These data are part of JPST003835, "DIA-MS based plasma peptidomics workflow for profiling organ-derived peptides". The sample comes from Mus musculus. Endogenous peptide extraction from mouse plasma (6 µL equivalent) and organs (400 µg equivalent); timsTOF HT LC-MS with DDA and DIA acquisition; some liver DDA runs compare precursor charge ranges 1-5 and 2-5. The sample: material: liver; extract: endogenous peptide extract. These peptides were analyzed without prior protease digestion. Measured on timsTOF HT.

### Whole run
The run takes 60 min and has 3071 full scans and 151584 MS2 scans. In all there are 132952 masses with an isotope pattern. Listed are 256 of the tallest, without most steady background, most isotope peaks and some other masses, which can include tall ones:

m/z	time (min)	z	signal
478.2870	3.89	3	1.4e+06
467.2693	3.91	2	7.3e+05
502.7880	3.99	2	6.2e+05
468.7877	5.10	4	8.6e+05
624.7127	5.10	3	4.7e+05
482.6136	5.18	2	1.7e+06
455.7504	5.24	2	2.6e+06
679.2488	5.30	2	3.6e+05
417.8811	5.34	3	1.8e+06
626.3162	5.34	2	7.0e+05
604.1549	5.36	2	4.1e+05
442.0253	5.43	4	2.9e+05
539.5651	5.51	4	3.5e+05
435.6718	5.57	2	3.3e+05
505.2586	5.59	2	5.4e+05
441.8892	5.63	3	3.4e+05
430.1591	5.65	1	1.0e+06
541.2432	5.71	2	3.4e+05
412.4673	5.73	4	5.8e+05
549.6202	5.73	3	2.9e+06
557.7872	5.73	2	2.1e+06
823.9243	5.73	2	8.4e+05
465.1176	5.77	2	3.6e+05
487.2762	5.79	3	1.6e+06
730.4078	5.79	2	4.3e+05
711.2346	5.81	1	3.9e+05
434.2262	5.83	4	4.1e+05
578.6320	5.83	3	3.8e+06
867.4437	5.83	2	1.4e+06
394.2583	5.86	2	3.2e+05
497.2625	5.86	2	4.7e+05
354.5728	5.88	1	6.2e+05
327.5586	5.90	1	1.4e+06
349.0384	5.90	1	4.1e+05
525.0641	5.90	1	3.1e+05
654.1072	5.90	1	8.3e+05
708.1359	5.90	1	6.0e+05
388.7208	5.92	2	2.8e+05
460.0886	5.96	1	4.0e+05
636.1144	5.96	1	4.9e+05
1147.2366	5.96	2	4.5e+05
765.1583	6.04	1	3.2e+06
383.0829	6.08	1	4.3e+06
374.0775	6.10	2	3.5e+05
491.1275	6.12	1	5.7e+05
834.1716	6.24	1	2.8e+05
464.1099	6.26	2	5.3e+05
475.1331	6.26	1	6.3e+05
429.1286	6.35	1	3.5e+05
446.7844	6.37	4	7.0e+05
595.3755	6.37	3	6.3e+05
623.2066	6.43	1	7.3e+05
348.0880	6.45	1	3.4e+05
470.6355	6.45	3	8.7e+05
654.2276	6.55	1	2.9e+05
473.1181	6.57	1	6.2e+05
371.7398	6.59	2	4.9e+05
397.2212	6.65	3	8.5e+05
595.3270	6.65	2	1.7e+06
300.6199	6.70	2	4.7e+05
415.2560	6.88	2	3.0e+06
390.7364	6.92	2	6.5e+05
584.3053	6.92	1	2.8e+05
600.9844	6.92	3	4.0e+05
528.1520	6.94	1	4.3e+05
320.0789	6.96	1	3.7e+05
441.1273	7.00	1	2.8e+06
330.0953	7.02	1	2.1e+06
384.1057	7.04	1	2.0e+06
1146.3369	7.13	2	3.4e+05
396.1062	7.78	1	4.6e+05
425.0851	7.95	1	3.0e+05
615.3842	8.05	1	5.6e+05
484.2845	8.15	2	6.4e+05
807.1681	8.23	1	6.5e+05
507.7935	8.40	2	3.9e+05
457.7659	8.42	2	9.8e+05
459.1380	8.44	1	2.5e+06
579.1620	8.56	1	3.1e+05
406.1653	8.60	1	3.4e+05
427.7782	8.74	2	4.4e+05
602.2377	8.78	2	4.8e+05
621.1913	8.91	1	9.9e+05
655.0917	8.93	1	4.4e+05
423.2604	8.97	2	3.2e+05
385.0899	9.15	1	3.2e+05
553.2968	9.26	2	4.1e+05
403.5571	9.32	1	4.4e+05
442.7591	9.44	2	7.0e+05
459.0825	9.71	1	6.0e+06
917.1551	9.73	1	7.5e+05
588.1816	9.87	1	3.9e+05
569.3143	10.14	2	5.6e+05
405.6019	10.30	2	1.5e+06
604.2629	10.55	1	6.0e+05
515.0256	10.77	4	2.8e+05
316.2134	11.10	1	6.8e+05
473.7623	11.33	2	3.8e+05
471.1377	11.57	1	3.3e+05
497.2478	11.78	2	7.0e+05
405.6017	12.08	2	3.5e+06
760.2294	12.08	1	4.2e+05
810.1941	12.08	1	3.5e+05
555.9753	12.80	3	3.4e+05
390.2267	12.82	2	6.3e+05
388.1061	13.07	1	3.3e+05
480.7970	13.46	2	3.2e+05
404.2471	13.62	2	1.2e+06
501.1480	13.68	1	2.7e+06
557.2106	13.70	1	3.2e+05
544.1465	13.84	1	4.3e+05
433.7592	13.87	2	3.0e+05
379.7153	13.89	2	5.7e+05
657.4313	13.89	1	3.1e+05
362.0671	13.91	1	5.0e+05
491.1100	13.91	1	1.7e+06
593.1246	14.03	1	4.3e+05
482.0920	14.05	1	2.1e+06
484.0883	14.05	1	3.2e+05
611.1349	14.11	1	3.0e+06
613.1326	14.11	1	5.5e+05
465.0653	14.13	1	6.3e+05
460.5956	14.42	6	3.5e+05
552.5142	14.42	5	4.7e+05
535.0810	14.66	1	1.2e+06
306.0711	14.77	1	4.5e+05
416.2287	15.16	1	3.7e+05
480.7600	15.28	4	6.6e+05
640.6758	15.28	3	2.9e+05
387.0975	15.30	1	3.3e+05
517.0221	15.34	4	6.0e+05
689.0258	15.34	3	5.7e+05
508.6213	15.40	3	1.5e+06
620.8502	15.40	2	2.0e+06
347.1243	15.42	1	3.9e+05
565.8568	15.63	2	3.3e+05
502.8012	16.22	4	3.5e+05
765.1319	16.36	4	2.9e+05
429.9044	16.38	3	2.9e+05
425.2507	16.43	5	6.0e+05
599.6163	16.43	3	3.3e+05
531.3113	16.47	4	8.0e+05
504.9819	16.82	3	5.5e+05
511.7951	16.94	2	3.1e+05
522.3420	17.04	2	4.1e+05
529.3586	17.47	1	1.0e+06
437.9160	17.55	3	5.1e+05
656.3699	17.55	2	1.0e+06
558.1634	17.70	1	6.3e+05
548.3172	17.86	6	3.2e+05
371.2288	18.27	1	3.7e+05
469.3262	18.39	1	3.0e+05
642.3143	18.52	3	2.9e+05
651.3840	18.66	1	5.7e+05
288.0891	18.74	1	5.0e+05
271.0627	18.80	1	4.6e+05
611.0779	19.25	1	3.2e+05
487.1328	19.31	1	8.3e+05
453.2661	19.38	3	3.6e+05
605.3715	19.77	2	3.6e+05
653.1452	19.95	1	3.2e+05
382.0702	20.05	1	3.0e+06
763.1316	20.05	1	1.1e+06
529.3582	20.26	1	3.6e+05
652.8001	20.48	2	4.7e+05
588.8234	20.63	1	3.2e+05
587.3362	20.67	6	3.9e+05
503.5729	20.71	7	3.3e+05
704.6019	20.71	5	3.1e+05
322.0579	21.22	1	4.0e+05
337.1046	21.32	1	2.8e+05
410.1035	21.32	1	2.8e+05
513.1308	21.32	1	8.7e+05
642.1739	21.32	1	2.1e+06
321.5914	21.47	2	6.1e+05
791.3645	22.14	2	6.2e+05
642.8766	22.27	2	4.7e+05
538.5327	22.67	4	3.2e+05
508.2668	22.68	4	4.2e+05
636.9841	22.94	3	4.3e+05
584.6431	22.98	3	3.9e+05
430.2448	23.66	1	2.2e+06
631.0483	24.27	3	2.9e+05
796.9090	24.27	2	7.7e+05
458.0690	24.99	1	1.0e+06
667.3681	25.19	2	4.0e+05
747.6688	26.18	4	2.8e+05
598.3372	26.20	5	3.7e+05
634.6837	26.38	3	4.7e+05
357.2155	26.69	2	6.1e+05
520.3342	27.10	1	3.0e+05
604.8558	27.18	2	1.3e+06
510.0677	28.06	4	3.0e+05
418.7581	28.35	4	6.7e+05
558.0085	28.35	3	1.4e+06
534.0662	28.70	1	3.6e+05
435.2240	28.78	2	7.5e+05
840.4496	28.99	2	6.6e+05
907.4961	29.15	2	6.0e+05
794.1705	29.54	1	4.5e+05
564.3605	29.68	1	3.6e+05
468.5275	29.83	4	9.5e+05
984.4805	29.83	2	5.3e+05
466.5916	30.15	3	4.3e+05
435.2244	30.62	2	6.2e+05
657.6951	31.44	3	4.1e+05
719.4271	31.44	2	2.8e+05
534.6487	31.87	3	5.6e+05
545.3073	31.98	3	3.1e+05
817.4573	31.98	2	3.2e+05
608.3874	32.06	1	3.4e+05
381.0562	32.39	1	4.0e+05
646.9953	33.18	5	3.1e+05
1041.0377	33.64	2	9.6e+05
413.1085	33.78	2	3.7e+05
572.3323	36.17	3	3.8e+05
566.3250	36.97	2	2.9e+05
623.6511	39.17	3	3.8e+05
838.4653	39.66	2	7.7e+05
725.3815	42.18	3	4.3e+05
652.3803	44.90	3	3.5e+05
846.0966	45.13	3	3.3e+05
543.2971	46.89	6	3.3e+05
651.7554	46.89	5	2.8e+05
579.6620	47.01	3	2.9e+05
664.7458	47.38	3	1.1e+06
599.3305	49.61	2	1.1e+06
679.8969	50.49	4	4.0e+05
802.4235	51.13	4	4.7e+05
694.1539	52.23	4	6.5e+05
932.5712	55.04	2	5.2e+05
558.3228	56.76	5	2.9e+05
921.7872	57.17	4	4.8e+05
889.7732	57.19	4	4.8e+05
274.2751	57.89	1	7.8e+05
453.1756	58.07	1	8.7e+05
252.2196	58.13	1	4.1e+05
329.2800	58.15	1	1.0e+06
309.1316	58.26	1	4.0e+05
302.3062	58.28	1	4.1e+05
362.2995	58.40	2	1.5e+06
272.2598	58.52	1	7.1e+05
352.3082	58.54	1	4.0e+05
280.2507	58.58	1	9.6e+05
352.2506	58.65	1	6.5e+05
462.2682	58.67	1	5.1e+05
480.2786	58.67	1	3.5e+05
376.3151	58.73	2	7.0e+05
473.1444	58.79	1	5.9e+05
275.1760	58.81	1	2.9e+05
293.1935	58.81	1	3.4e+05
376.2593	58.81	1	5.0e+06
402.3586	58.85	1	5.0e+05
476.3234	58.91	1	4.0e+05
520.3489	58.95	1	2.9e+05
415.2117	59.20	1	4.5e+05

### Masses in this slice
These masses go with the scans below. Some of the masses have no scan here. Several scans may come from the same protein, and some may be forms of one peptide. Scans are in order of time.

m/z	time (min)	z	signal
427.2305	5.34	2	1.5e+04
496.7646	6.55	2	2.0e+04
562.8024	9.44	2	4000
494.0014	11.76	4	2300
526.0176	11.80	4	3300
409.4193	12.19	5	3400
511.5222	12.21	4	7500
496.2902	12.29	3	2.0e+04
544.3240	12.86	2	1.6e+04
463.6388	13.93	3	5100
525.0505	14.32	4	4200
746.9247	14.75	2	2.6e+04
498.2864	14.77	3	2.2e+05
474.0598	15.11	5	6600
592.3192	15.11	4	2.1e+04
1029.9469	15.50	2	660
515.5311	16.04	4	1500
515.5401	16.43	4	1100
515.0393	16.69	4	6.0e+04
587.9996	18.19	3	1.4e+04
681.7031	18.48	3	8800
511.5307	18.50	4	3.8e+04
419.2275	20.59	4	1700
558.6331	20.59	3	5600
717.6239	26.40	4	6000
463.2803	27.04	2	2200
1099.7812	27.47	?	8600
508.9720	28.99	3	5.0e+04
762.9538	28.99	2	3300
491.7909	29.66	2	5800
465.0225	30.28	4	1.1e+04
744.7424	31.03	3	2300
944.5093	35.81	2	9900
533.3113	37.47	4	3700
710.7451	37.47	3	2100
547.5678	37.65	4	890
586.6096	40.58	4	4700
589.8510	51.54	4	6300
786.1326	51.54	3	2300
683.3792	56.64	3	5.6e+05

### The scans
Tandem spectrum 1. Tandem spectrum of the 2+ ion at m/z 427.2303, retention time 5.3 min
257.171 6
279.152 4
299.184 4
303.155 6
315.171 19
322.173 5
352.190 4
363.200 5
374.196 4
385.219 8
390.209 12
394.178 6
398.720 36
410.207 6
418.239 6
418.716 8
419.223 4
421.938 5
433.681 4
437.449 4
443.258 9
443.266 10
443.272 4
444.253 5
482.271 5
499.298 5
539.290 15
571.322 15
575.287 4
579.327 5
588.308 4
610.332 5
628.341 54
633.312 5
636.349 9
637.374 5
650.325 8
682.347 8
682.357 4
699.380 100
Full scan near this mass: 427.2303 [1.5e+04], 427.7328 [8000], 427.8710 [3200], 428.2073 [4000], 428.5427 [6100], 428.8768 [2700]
ID: GPAGQKPQA
Confidence: 99%
Protein: Sphingosine kinase 2 (Sphk2, Q9JIA7)
Peaks accounted for:
y7	699.380
y6	628.341
y8(2+)	398.720
y3	315.171
y5	571.322
b6	539.290
y8-NH3(2+)	390.209
b7	636.349
y4	443.258
parent-NH3(2+)	418.716
int. AGQK	385.219
y7-NH3	682.347
b5-NH3	394.178
int. PAGQKP	579.327
int. QKPQ	482.271
b8-NH3(2+)	374.196

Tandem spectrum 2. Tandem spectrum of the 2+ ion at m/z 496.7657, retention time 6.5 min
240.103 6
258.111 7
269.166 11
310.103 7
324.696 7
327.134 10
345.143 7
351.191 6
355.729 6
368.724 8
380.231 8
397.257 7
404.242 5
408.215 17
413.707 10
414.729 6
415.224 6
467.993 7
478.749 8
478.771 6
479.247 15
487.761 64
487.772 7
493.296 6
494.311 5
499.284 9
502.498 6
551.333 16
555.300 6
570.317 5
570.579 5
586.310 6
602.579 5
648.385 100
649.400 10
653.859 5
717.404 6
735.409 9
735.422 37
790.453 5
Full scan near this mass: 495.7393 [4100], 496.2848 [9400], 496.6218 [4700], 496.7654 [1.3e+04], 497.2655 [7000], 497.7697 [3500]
ID: EQSPGPKHL
Confidence: 99%
Protein: Growth hormone-inducible transmembrane protein (Ghitm, Q91VC9)
Peaks accounted for:
y6	648.385
parent-H2O(2+)	487.761
y5	551.333
y2	269.166
b3-H2O	327.134
y3-NH3	380.231
b2	258.111
y6(2+)	324.696
y3	397.257
b3	345.143
y7-H2O	717.404
b2-H2O	240.103
y4	494.311

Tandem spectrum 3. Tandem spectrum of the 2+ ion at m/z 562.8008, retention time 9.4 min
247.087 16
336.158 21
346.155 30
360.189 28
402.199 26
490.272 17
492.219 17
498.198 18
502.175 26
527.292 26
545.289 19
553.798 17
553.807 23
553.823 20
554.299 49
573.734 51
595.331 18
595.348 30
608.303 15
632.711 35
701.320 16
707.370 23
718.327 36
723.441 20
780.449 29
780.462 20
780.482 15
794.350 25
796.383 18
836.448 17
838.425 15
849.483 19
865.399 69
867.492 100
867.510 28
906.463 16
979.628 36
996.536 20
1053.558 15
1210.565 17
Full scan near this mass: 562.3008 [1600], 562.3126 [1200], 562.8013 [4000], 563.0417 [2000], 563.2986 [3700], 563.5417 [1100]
ID: AGESGKSTFLK
Confidence: 99%
Protein: Guanine nucleotide-binding protein subunit alpha-12 (Gna12, P27600) (or a close relative)
Peaks accounted for:
y8	867.492
b9	865.399
b8	718.327
y5	595.348
int. SGKS	360.189
int. ESGK	402.199
int. STF	336.158
y7	780.462
y6	723.441
y9	996.536
y8-H2O	849.483
parent-H2O(2+)	553.798
b8-NH3	701.320
y10	1053.558

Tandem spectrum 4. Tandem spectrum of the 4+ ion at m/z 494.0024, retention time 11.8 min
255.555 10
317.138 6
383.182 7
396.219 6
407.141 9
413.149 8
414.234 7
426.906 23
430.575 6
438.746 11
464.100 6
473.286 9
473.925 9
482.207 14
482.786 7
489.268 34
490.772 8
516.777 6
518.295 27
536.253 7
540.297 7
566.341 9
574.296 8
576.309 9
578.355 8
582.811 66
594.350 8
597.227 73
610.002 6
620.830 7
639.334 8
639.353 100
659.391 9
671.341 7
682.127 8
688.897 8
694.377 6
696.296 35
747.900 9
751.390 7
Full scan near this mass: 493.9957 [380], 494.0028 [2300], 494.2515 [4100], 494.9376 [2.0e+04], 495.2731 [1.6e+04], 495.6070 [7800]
ID: THNEDVLEYKRRNGLE
Confidence: 90%
Protein: NADH dehydrogenase [ubiquinone] 1 subunit C1, mitochondrial (Ndufc1, Q9CQY9)
Peaks accounted for:
y10(2+)	639.353
b5	597.227
y9(2+)	582.811
b6	696.296
y8(2+)	518.295
b4	482.207
y9-NH3(2+)	574.296

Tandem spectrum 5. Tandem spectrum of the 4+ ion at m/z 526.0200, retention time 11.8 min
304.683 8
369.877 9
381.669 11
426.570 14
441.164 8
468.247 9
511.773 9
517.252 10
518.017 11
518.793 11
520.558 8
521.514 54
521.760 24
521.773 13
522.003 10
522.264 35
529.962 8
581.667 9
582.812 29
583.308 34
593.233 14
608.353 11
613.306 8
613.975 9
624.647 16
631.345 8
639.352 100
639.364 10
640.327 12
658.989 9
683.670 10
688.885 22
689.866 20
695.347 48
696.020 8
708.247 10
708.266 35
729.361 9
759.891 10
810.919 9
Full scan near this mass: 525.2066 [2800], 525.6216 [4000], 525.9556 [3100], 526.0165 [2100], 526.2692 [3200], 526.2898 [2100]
ID: QTHNEDVLEYKRRNGLE
Confidence: 90%
Protein: NADH dehydrogenase [ubiquinone] 1 subunit C1, mitochondrial (Ndufc1, Q9CQY9)
Peaks accounted for:
y10(2+)	639.352
parent-H2O(4+)	521.514
b6-NH3	708.266
y9(2+) M+1	583.308
y9(2+)	582.812
parent-NH3(4+)	521.760
y11(2+)	688.885
y15(3+)	624.647
b5-NH3	593.233
y10(3+)	426.570
y13(2+)	810.919

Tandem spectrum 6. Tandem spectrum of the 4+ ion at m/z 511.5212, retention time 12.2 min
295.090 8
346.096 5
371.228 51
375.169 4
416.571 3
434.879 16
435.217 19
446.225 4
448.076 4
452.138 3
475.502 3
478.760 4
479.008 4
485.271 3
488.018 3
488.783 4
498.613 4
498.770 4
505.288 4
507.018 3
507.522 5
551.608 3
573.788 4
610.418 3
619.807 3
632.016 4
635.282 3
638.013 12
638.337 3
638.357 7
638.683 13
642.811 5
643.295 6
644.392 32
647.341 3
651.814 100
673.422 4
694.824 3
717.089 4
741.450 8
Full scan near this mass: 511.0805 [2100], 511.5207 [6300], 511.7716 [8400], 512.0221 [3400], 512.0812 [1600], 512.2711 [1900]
ID: SSRAEVRTHYDPPRKLM
Confidence: 90%
Protein: Heterogeneous nuclear ribonucleoprotein H (Hnrnph1, O35737) (or a close relative)
Peaks accounted for:
b11(2+)	651.814
y6(2+)	371.228
y5	644.392
b11(3+) M+1	435.217
b11(3+)	434.879
y6	741.450
b11-NH3(2+)	643.295
b11-H2O(2+)	642.811
b16(3+)	632.016
b14(3+)	551.608
parent-H2O(4+)	507.018

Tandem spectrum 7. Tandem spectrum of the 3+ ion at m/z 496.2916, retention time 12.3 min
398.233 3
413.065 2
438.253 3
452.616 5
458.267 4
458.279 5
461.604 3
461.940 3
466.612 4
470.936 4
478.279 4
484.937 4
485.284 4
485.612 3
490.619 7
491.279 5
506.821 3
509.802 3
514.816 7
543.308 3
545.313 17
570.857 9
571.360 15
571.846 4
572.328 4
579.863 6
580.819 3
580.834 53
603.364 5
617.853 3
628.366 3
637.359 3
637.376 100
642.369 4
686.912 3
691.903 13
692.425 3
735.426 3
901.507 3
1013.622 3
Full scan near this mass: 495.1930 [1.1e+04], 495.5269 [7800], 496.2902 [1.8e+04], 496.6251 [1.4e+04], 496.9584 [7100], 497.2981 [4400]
ID: NVLAAMRKAAAKKD
Confidence: 90%
Protein: Large ribosomal subunit protein eL36 (Rpl36, P47964)
Peaks accounted for:
y12(2+)	637.376
y11(2+)	580.834
y10(2+)	545.313
parent-NH3(3+)	490.619
y13(3+)	458.279
y11-NH3(2+)	572.328
b9(2+)	478.279
y12-H2O(2+)	628.366
y13(2+)	686.912
y9(2+)	509.802

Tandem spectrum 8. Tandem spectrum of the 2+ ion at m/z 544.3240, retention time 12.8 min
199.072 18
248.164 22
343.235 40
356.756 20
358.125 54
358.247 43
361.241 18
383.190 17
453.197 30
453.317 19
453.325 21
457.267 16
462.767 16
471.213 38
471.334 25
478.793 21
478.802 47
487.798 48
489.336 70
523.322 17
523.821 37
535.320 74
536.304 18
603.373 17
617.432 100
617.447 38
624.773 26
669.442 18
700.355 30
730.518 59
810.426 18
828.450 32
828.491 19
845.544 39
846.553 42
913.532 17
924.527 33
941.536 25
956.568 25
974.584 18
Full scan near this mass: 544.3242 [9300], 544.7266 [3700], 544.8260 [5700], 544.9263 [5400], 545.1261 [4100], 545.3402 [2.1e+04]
ID: (+42.01)-AEDIKTKIK
Confidence: 99%
Protein: Cytochrome c oxidase subunit 6B1 (Cox6b1, P56391)
Peaks accounted for:
y5	617.432
parent-H2O(2+)	535.320
y4	489.336
y6	730.518
b3	358.125
y8(2+)	487.798
int. KTK	358.247
y7 M+1	846.553
int. IKT	343.235
y7	845.544
b4	471.213
b7	828.450
b4-H2O	453.197
b6	700.355
y4-H2O	471.334
b8	941.536
y8-H2O	956.568
y8-H2O(2+)	478.793
y6-H2O(2+)	356.756
b7-H2O	810.426
y8	974.584
a8	913.532

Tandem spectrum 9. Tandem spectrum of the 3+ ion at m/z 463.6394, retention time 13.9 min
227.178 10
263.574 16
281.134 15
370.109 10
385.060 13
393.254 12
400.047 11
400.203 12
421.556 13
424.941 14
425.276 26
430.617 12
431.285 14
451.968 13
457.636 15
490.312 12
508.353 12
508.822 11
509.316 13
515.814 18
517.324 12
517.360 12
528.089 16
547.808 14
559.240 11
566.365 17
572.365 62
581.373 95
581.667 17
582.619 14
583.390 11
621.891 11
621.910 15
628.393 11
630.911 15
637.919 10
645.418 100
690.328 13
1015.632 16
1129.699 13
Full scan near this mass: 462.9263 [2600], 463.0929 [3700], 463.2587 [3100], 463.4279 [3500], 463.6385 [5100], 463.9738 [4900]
ID: VKEYKRIVLLK
Confidence: 99%
Protein: AI607873 protein (Ifi207, B2RWU7)
Peaks accounted for:
y10(2+)	645.418
y9(2+)	581.373
y9-H2O(2+)	572.365
parent-H2O(3+)	457.636
b9	1129.699
y10(3+)	430.617
b10(2+)	621.891
b8(2+)	508.822

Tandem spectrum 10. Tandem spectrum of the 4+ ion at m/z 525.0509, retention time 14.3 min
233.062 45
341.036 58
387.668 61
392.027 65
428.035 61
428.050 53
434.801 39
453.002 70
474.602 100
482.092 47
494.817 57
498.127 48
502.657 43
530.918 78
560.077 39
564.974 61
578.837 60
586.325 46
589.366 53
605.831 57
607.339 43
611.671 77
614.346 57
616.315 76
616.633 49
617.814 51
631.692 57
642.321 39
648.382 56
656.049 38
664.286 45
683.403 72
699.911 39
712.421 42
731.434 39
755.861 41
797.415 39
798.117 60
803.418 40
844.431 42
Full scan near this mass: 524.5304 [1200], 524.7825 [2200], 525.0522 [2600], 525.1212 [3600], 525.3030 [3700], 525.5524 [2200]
ID: ALRYPMAVGLNKGHKVTKN
Confidence: 60%
Not ruled out: something else 40%
Protein: Large ribosomal subunit protein eL36 (Rpl36, P47964), if the peptide is right
Peaks accounted for:
y13(2+)	683.403
y5	589.366
y16(3+)	586.325
b7	803.418

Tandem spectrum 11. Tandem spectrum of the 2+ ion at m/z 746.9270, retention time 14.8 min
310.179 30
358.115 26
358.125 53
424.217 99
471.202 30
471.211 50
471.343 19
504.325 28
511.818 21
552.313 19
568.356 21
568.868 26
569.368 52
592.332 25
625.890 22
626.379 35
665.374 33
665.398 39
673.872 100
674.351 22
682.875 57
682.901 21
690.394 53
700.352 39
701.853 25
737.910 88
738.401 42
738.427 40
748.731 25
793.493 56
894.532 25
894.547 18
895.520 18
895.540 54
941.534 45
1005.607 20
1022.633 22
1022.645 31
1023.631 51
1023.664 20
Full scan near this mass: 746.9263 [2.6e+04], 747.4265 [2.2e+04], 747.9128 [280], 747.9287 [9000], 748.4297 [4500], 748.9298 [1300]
Compared with scan 8, the neutral mass is about 405.21 Da heavier. The peaks in common include scan 8's b3, b4, b6 and b8. Shifted by that mass, divided by the ion's charge: scan 8's y4 to 894.547 (y7 here), y5 to 1022.633 (y8 here), y8(2+) to 690.394 (y11(2+) here).
ID: (+42.01)-AEDIKTKIKNYK
Confidence: 99%
Protein: Cytochrome c oxidase subunit 6B1 (Cox6b1, P56391)
Peaks accounted for:
b11(2+)	673.872
y3	424.217
parent-H2O(2+)	737.910
y6	793.493
y11(2+)	690.394
b3	358.125
b4	471.211
b8	941.534
parent-NH3(2+)	738.401
b6	700.352
y5	665.398
y2	310.179
b10(2+)	592.332
y8	1022.633
y8(2+)	511.818
y9(2+)	568.356
y8-NH3	1005.607
y4	552.313
y7	894.547

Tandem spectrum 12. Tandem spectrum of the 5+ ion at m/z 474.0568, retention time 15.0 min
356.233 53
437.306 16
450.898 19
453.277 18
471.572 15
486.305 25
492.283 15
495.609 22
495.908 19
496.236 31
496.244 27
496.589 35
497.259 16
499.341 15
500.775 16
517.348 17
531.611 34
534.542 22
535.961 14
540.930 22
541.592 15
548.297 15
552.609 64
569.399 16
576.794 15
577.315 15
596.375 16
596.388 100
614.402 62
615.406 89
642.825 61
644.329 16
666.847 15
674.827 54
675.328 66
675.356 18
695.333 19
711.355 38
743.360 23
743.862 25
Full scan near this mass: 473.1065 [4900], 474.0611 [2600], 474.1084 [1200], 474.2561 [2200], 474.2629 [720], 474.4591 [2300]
ID: GLHNVRQTSM(+15.99)FPRDPKRLTP
Confidence: 90%
Protein: Aspartate--tRNA ligase, cytoplasmic (Dars1, Q922B2)
Peaks accounted for:
y5-H2O	596.388
b14(3+)	552.609
y5	614.402
y6(2+)	356.233
y4	486.305
b11(2+)	644.329
b9(2+)	497.259
int. KRLT	499.341

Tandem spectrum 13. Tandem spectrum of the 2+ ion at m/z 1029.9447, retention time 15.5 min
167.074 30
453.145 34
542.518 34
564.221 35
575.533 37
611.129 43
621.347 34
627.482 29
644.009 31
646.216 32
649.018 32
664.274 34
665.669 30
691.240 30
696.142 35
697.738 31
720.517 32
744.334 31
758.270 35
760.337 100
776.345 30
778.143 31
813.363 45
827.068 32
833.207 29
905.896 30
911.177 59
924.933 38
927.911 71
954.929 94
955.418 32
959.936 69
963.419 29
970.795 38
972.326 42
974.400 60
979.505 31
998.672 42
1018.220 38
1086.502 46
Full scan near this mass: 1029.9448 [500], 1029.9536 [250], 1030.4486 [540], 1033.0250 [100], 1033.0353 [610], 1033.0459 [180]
ID: EEEEEEAKPVEPVEETAD
Confidence: 90%
Protein: Mitochondrial intermembrane space import and assembly protein 40 (Chchd4, Q8VEA4)
Peaks accounted for:
y7	760.337
b17-NH3(2+)	954.929
b16(2+)	927.911
b8	974.400
y5	564.221
b5	646.216
b17(2+)	963.419

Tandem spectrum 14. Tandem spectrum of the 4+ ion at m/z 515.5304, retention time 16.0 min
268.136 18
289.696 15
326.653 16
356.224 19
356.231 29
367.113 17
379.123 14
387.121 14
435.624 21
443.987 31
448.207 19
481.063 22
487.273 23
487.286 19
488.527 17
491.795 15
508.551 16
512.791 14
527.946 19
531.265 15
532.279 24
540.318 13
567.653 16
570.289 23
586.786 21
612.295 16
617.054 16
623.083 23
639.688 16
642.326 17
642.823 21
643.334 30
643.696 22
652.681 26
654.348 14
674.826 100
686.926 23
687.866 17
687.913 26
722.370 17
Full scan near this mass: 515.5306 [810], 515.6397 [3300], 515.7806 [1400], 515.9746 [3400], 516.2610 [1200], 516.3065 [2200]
ID: NVRQTSM(+15.99)FPRDPKRLTP
Confidence: 60%
Not ruled out: something else 40%
Protein: Aspartate--tRNA ligase, cytoplasmic (Dars1, Q922B2), if the peptide is right
Peaks accounted for:
b11(2+)	674.826
y6(2+)	356.231
y12-NH3(2+)	722.370
y8(2+)	491.795
y9(2+)	540.318

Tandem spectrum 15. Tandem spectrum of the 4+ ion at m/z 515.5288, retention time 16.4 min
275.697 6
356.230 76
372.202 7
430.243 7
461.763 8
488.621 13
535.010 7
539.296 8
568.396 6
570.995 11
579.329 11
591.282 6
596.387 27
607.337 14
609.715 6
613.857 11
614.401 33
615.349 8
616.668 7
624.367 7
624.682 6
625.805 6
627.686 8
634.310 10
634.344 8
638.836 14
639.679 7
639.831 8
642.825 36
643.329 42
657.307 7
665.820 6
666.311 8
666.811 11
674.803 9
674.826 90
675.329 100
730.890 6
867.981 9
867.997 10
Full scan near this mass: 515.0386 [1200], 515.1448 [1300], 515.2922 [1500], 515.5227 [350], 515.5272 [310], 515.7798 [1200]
ID: NVRQTSM(+15.99)FPRDPKRLTP
Confidence: 90%
Protein: Aspartate--tRNA ligase, cytoplasmic (Dars1, Q922B2)
Peaks accounted for:
b11(2+) M+1	675.329
b11(2+)	674.826
y6(2+)	356.230
y5	614.401
y5-H2O	596.387
y10(2+)	613.857
b11-NH3(2+) M+1	666.811
b11-NH3(2+)	666.311
y12(2+)	730.890
b11-H2O(2+)	665.820

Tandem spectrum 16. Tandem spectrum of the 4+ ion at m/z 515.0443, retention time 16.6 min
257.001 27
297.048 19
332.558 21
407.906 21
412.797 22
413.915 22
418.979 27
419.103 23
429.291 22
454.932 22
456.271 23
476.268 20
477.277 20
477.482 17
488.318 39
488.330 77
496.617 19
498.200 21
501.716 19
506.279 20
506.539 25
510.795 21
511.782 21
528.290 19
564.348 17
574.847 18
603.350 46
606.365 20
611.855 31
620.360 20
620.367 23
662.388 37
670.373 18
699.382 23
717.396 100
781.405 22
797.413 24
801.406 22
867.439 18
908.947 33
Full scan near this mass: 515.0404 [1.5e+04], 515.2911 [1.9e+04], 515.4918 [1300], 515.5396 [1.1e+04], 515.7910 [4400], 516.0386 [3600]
ID: RKIVDGRVVSETNDTRVL
Confidence: 60%
Not ruled out: something else 40%
Protein: Keratin, type I cytoskeletal 18 (Krt18, P05784) (or a close relative), if the peptide is right
Peaks accounted for:
y6	717.396
y5	603.350
y4	488.318
b12-NH3(2+)	662.388
b11-NH3(2+)	611.855
y6-H2O	699.382
b11(3+)	413.915
y7-NH3	801.406
parent-NH3(4+)	510.795
b11(2+)	620.360

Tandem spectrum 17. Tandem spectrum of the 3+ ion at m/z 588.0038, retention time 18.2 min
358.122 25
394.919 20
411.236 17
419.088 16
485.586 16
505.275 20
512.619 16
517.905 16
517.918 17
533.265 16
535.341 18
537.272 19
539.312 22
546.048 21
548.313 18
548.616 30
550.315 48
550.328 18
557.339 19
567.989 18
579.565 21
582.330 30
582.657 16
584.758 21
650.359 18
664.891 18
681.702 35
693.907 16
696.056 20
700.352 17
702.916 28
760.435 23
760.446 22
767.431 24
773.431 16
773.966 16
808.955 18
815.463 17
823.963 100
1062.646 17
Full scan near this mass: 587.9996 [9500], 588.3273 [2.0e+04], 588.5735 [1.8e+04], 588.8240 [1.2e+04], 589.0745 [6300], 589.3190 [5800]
Relative to scan 11, the neutral mass is about 269.15 Da heavier. Recurring here: scan 11's b3 and b6. Shifted by that mass: that scan's y6 to 1062.646 (y9 here).
ID: (+42.01)-AEDIKTKIKNYKTAP
Confidence: 50%
Not ruled out: something else 50%
Protein: Cytochrome c oxidase subunit 6B1 (Cox6b1, P56391), if the peptide is right
Peaks accounted for:
b14(2+)	823.963
y14(3+)	550.315
parent-NH3(3+)	582.330
b3	358.122
y13(2+)	760.446
y9	1062.646
y7(2+)	411.236
b6	700.352

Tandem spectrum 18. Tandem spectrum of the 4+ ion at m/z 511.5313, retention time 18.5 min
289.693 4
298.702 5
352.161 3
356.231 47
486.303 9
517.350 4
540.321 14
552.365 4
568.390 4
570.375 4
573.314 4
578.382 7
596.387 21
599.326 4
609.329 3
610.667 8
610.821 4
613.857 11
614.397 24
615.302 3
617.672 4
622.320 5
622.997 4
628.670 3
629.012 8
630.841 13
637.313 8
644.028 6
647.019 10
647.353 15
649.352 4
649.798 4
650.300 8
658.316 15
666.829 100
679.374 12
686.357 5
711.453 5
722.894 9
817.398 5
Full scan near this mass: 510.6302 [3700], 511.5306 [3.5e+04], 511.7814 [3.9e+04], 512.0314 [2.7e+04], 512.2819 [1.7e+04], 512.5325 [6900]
Against scan 15, this peptide measures about 15.99 Da lighter. Shared peaks include scan 15's y5, y6(2+) and y10(2+). Shifted by that mass, divided by the ion's charge: scan 15's b11(2+) to 666.829, y12(2+) to 722.894.
ID: NVRQTSMFPRDPKRLTP
Confidence: 99%
Protein: Aspartate--tRNA ligase, cytoplasmic (Dars1, Q922B2)
Peaks accounted for:
b11(2+)	666.829
y6(2+)	356.231
y5	614.397
y5-H2O	596.387
b11-NH3(2+)	658.316
y9(2+)	540.321
y11(2+)	679.374
y10(2+)	613.857
y12(2+)	722.894
y4	486.303
y15(3+)	610.667
b6	686.357
y5-H2O(2+)	298.702
b7	817.398
y6	711.453
b5	599.326

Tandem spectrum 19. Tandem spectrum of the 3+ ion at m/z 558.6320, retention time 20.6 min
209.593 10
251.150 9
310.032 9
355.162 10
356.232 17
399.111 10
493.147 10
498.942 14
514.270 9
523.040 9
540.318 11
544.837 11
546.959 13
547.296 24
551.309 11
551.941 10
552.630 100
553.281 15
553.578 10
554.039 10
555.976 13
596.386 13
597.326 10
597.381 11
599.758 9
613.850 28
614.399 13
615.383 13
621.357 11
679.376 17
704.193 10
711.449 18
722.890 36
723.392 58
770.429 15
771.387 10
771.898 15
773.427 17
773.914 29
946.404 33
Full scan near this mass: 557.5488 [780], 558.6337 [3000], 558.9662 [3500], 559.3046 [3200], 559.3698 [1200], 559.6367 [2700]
Against scan 18, this peptide measures about 369.22 Da lighter. The peaks in common include that scan's y5, y6, y6(2+), y9(2+), y10(2+), y11(2+) and y12(2+).
ID: QTSMFPRDPKRLTP
Confidence: 99%
Protein: Aspartate--tRNA ligase, cytoplasmic (Dars1, Q922B2)
Peaks accounted for:
parent-H2O(3+)	552.630
y12(2+) M+1	723.392
y12(2+)	722.890
b8-NH3	946.404
y10(2+)	613.850
y6	711.449
y6(2+)	356.232
y13(2+)	773.427
y11(2+)	679.376
y5	614.399
y5-H2O	596.386
y9(2+)	540.318
y5-NH3	597.381
b13-NH3(2+)	771.387

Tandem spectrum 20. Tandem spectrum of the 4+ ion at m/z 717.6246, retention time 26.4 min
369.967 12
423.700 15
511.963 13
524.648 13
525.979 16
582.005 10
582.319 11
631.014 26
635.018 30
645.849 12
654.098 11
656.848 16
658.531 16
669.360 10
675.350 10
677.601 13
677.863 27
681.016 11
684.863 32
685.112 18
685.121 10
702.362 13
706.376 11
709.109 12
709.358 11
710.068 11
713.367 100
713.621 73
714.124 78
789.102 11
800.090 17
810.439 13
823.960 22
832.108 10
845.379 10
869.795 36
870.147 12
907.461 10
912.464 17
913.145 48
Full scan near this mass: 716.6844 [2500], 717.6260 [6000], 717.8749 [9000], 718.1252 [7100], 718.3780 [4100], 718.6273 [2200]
ID: (+42.01)-AEDIKTKIKNYKTAPFDSRFPNQN
Confidence: 60%
Not ruled out: something else 40%
Protein: Cytochrome c oxidase subunit 6B1 (Cox6b1, P56391), if the peptide is right
Peaks accounted for:
parent-NH3(4+)	713.367
parent-NH3(4+) M+1	713.621
b22(3+)	869.795
b16(3+)	631.014
b14(2+)	823.960
b23(3+)	912.464
b7-H2O	810.439
y7-NH3	845.379
b17(3+)	669.360

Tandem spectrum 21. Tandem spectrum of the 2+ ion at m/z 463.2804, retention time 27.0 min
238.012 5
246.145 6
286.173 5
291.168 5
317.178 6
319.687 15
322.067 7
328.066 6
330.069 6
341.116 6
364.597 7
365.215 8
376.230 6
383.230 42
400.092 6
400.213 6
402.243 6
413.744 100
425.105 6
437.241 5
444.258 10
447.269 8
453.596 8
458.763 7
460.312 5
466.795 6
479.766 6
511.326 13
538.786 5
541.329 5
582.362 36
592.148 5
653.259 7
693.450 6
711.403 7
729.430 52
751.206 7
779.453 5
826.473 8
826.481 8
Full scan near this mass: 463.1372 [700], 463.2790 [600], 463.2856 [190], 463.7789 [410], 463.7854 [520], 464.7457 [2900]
ID: VPFAKPPLG
Confidence: 99%
Protein: Carboxylesterase 1D (Ces1d, Q8VCT4) (or a close relative)
Peaks accounted for:
y8(2+)	413.744
y7	729.430
y4	383.230
y6	582.362
y5	511.326
int. PFAK	444.258
y8	826.481
y7(2+)	365.215
y3	286.173

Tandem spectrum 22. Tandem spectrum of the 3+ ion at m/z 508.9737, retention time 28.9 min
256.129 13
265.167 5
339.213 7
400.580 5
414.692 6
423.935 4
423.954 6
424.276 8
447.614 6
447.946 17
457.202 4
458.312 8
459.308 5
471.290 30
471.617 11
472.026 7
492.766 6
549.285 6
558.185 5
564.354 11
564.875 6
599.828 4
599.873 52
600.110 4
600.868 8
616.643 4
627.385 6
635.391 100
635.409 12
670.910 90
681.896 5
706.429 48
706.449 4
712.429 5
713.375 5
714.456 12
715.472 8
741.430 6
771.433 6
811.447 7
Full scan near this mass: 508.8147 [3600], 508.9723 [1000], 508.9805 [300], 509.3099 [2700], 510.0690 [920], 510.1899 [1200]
ID: (+42.01)-AAAAASRAVGAKLGLR
Confidence: 90%
Protein: NADH dehydrogenase [ubiquinone] 1 alpha subcomplex subunit 2 (Ndufa2, Q9CQ75)
Peaks accounted for:
y13(2+)	635.391
y14(2+)	670.910
y12(2+)	599.873
y15(2+)	706.429
y15(3+)	471.290
b3	256.129
y7	714.456
y11(2+)	564.354
y4	458.312
b9	811.447

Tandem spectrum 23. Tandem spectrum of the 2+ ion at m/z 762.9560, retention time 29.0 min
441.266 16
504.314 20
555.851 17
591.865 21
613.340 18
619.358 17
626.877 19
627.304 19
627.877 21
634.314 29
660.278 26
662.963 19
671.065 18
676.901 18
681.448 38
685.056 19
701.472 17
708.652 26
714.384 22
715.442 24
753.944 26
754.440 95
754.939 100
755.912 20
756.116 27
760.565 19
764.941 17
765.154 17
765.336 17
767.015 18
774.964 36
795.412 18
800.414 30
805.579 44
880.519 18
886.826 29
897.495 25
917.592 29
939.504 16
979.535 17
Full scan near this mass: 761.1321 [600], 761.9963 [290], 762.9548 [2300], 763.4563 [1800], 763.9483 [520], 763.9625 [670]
ID: (+42.01)-AAAAASRAVGAKLGLR
Confidence: 60%
Not ruled out: something else 40%
Protein: NADH dehydrogenase [ubiquinone] 1 alpha subcomplex subunit 2 (Ndufa2, Q9CQ75), if the peptide is right
Peaks accounted for:
parent-NH3(2+) M+1	754.939
parent-NH3(2+)	754.440
parent-H2O(2+)	753.944
y13-NH3(2+)	626.877
y11-NH3(2+)	555.851
b14(2+)	619.358
b11	939.504

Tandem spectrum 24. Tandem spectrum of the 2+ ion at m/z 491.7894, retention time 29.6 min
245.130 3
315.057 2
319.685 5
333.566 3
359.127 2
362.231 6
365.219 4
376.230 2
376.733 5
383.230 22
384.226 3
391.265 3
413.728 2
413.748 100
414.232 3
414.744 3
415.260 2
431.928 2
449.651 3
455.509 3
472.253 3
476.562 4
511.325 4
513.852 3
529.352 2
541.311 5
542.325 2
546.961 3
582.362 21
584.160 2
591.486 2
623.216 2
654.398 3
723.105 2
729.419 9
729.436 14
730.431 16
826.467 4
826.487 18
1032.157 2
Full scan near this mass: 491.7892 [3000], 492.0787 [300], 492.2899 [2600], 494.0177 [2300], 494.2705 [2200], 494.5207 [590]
Against scan 21, the neutral mass is about 57.02 Da heavier. Shared peaks include that scan's y4, y5, y6, y7, y7(2+), y8 and y8(2+).
ID: GVPFAKPPLG
Confidence: 99%
Protein: Carboxylesterase 1D (Ces1d, Q8VCT4) (or a close relative)
Peaks accounted for:
y8(2+)	413.748
y4	383.230
y6	582.362
y8	826.487
y7	729.436
y7(2+)	365.219
y5	511.325
b5	472.253
int. PF	245.130

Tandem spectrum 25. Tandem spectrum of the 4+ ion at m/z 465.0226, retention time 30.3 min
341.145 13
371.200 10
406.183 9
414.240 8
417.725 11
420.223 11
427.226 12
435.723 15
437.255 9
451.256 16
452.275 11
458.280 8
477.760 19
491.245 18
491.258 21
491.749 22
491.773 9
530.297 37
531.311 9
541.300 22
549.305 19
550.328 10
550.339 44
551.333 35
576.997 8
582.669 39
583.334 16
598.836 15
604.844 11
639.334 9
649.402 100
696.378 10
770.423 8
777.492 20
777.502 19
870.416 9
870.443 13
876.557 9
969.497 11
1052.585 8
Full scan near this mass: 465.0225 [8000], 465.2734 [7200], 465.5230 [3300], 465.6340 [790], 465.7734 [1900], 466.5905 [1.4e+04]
ID: PEVPEKATEVGSLFLKL
Confidence: 55%
Not ruled out: something else 45%
Protein: TELO2-interacting protein 2 (Tti2, Q8BGV4), if the peptide is right
Peaks accounted for:
b9(2+) M+1	491.749
y7	777.492
b9(2+)	491.245
b8-H2O(2+)	417.725
y8	876.557

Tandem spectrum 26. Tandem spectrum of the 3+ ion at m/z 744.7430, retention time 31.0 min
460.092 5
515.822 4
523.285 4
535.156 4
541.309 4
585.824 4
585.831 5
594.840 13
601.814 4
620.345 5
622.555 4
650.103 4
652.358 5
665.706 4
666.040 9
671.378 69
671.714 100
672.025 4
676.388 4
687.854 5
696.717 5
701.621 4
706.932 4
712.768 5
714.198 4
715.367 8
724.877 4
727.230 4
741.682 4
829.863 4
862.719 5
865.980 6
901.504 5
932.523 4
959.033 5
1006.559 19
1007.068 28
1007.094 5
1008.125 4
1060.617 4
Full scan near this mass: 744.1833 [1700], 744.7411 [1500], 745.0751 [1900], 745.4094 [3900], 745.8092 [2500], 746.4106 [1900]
ID: GYPLAEGKLDQKTANSLLWK
Confidence: 90%
Protein: Carboxylesterase 1D (Ces1d, Q8VCT4)
Peaks accounted for:
y18(3+) M+1	671.714
y18(3+)	671.378
y18(2+) M+1	1007.068
y18(2+)	1006.559
y10(2+)	594.840
y15(2+)	865.980
y16(2+)	901.504
y10-H2O(2+)	585.831
y11(2+)	652.358
y8	932.523
y9	1060.617

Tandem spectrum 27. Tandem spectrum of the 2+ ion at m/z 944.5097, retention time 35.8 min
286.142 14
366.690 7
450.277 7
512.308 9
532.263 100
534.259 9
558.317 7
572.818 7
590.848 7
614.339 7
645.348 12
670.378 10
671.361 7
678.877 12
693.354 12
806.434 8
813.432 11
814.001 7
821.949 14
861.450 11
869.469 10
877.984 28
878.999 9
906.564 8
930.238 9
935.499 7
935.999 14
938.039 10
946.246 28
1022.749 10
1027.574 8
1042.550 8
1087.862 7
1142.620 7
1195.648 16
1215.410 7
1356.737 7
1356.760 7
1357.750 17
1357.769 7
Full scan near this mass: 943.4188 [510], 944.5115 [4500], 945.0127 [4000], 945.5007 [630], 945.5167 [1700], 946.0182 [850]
ID: (+42.01)-SGSKYKPAPLATLPSTLD
Confidence: 90%
Protein: NADH dehydrogenase [ubiquinone] 1 beta subcomplex subunit 4 (Ndufb4, Q9CQC7)
Peaks accounted for:
y5	532.263
b17(2+)	877.984
y12	1195.648
parent-NH3(2+)	935.999
int. PST	286.142
y6	645.348
b13(2+)	678.877
b6	693.354
b8	861.450
b13-NH3(2+)	670.378
b17-NH3(2+)	869.469
y10	1027.574
b13 M+1	1357.769
parent-H2O(2+)	935.499
b13	1356.760
b11	1142.620

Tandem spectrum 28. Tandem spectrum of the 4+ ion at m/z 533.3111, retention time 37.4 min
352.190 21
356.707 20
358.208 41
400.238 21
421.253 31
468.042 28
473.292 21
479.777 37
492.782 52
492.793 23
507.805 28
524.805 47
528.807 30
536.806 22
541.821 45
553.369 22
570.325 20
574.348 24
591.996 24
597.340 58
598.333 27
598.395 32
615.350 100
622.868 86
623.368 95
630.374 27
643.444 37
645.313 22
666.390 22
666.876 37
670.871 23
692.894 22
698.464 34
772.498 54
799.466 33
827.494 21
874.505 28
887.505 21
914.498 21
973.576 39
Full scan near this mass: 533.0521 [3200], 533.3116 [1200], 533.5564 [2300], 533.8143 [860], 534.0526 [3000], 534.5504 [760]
ID: SAKAKELASPVFEEVKKLVG
Confidence: 90%
Protein: Tryptophan--tRNA ligase, mitochondrial (Wars2, Q9CYK1)
Peaks accounted for:
b6	615.350
y11(2+) M+1	623.368
y11(2+)	622.868
b6-H2O	597.340
y7	772.498
y9(2+)	524.805
b11(2+)	541.821
b4	358.208
y6	643.444
b8	799.466
parent-H2O(4+)	528.807
y10(2+)	574.348
b13-H2O(2+)	670.871
y13-H2O(2+)	692.894
y12(2+)	666.390
b8(2+)	400.238

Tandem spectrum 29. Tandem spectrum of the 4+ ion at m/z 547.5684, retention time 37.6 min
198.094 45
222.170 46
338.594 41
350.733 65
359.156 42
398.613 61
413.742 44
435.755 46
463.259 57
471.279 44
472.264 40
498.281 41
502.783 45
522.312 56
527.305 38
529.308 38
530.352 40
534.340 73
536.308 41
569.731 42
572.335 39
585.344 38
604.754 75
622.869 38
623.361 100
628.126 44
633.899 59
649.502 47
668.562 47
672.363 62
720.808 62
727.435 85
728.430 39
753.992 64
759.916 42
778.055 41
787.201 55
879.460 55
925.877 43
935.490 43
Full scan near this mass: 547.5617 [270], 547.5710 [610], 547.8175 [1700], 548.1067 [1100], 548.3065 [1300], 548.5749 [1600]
ID: GSAKAKELASPVFEEVKKLVG
Confidence: 60%
Not ruled out: something else 40%
Protein: Tryptophan--tRNA ligase, mitochondrial (Wars2, Q9CYK1), if the peptide is right
Peaks accounted for:
b7	672.363
b10-H2O(2+)	463.259
b10(2+)	472.264
y11(2+)	622.869

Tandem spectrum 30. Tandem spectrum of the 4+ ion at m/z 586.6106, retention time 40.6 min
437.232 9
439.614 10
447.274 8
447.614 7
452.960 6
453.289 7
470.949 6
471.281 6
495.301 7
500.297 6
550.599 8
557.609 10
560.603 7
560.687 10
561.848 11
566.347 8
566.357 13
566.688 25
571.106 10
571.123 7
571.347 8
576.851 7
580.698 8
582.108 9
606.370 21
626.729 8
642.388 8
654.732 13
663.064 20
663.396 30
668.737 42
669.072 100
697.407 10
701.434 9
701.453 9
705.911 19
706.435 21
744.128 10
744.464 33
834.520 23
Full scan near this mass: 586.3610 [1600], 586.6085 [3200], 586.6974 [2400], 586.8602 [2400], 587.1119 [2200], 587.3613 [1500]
ID: (+42.01)-ALLPRALGVGAAPSLRRAARALT
Confidence: 90%
Protein: Glutathione reductase, mitochondrial (Gsr, P47791)
Peaks accounted for:
y20(3+)	668.737
b8	834.520
y21(3+)	706.435
y11(2+)	606.370
y14(2+)	705.911
y14-NH3(2+)	697.407
y22(3+)	744.128
parent-H2O(4+)	582.108
y14(3+) M+1	471.281
y14(3+)	470.949

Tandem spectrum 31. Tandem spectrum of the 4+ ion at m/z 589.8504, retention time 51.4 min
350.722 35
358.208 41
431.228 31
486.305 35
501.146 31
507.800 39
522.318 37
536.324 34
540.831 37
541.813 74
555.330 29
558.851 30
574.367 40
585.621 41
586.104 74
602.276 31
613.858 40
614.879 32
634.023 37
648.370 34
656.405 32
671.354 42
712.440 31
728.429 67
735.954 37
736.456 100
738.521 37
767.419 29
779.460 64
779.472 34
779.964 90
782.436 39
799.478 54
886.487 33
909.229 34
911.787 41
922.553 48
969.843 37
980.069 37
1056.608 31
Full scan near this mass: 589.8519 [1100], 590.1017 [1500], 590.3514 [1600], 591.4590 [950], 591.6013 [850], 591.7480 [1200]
Against scan 28, this peptide measures about 226.16 Da heavier. Shared peaks include scan 28's b4, b8 and b11(2+). Moved by the same mass, divided by the ion's charge: scan 28's y11(2+) to 735.954 (y13(2+) here), y12(2+) to 779.472 (y14(2+) here).
ID: SAKAKELASPVFEEVKKLVGIL
Confidence: 90%
Protein: Tryptophan--tRNA ligase, mitochondrial (Wars2, Q9CYK1)
Peaks accounted for:
b11(2+)	541.813
b7	728.429
b8	799.478
b13-NH3(2+)	671.354
b4	358.208
b8-NH3	782.436
y13(2+)	735.954
b5	486.305
y14(2+)	779.472
b9	886.487
int. SPVF	431.228
b20(2+)	1056.608

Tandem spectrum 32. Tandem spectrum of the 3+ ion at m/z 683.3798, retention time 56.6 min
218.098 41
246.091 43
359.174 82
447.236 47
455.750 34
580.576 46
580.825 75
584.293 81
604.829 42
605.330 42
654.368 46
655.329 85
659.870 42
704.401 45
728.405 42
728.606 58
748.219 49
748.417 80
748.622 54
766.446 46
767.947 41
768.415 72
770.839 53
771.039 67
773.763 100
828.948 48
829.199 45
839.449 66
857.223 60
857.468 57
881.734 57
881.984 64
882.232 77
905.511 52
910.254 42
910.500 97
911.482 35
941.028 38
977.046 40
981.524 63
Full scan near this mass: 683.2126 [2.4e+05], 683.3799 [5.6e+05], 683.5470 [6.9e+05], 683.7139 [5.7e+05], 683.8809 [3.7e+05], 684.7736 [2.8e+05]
ID: DNGIVLLGERAAKCRAYAK
Confidence: 55%
Not ruled out: something else 45%
Protein: Serine/threonine-protein kinase mTOR (Mtor, Q9JLN9), if the peptide is right
Peaks accounted for:
y8	910.500
y7	839.449
y9	981.524
y8-NH3(2+)	447.236
b12(2+)	605.330
b9	911.482
y8(2+)	455.750

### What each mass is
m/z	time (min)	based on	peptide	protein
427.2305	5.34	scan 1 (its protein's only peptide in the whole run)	GPAGQKPQA	Sphk2 (rests on one peptide)
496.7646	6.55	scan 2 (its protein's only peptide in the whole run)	EQSPGPKHL	Ghitm (rests on one peptide)
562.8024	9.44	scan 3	AGESGKSTFLK	Gna12 (or a close relative)
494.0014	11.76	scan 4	THNEDVLEYKRRNGLE	Ndufc1
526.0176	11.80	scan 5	QTHNEDVLEYKRRNGLE	Ndufc1
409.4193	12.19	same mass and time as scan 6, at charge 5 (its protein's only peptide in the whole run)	SSRAEVRTHYDPPRKLM	Hnrnph1 (or a close relative) (rests on one peptide)
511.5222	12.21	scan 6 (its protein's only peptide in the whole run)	SSRAEVRTHYDPPRKLM	Hnrnph1 (or a close relative) (rests on one peptide)
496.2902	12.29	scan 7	NVLAAMRKAAAKKD	Rpl36
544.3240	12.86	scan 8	(+42.01)-AEDIKTKIK	Cox6b1
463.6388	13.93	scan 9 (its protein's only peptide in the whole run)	VKEYKRIVLLK	Ifi207 (rests on one peptide)
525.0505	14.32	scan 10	ALRYPMAVGLNKGHKVTKN (uncertain)	Rpl36, if the peptide is right
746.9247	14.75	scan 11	(+42.01)-AEDIKTKIKNYK	Cox6b1
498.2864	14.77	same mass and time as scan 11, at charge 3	(+42.01)-AEDIKTKIKNYK	Cox6b1
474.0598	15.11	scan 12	GLHNVRQTSM(+15.99)FPRDPKRLTP	Dars1
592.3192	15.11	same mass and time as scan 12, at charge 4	GLHNVRQTSM(+15.99)FPRDPKRLTP	Dars1
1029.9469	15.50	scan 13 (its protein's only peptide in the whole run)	EEEEEEAKPVEPVEETAD	Chchd4 (rests on one peptide)
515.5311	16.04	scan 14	NVRQTSM(+15.99)FPRDPKRLTP (uncertain)	Dars1, if the peptide is right
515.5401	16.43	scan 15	NVRQTSM(+15.99)FPRDPKRLTP	Dars1
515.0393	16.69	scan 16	RKIVDGRVVSETNDTRVL (uncertain)	Krt18 (or a close relative), if the peptide is right
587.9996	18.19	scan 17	(+42.01)-AEDIKTKIKNYKTAP (uncertain)	Cox6b1, if the peptide is right
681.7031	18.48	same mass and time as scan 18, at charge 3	NVRQTSMFPRDPKRLTP	Dars1
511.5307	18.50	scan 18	NVRQTSMFPRDPKRLTP	Dars1
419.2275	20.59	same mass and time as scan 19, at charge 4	QTSMFPRDPKRLTP	Dars1
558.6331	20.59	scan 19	QTSMFPRDPKRLTP	Dars1
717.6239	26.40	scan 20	(+42.01)-AEDIKTKIKNYKTAPFDSRFPNQN (uncertain)	Cox6b1, if the peptide is right
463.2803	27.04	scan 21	VPFAKPPLG	Ces1d (or a close relative)
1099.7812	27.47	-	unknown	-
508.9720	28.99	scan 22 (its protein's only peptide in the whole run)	(+42.01)-AAAAASRAVGAKLGLR	Ndufa2 (rests on one peptide)
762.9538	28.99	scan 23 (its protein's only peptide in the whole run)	(+42.01)-AAAAASRAVGAKLGLR (uncertain)	Ndufa2, if the peptide is right (rests on one peptide)
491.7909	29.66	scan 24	GVPFAKPPLG	Ces1d (or a close relative)
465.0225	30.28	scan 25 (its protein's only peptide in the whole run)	PEVPEKATEVGSLFLKL (uncertain)	Tti2, if the peptide is right (rests on one peptide)
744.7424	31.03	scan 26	GYPLAEGKLDQKTANSLLWK	Ces1d
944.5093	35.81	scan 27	(+42.01)-SGSKYKPAPLATLPSTLD	Ndufb4
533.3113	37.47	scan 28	SAKAKELASPVFEEVKKLVG	Wars2
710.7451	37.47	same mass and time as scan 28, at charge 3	SAKAKELASPVFEEVKKLVG	Wars2
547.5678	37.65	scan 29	GSAKAKELASPVFEEVKKLVG (uncertain)	Wars2, if the peptide is right
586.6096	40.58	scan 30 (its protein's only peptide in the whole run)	(+42.01)-ALLPRALGVGAAPSLRRAARALT	Gsr (rests on one peptide)
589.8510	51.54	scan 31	SAKAKELASPVFEEVKKLVGIL	Wars2
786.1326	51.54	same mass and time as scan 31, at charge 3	SAKAKELASPVFEEVKKLVGIL	Wars2
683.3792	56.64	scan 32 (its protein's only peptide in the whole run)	DNGIVLLGERAAKCRAYAK (uncertain)	Mtor, if the peptide is right (rests on one peptide)

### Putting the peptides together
- Scans 4 and 5: 2 peptides of NADH dehydrogenase [ubiquinone] 1 subunit C1, mitochondrial (Ndufc1, Q9CQY9). These scans cover residues 60-76 of its 76 residues.
- Scans 8 and 11: 2 peptides of Cytochrome c oxidase subunit 6B1 (Cox6b1, P56391). These scans cover residues 2-13 of its 86 residues. Scans 17 and 20 may belong here too.
- Scans 12, 15, 18 and 19: 3 peptides of Aspartate--tRNA ligase, cytoplasmic (Dars1, Q922B2). These scans cover residues 482-501 of its 501 residues. Scan 14 may belong here too.
- Scans 21, 24 and 26: 3 peptides of Carboxylesterase 1D (Ces1d, Q8VCT4). These scans cover residues 52-61 and 363-382 of its 565 residues. 2 of the peptides could also come from a close relative.
- Scans 28 and 31: 2 peptides of Tryptophan--tRNA ligase, mitochondrial (Wars2, Q9CYK1). These scans cover residues 339-360 of its 360 residues. Scan 29 may belong here too.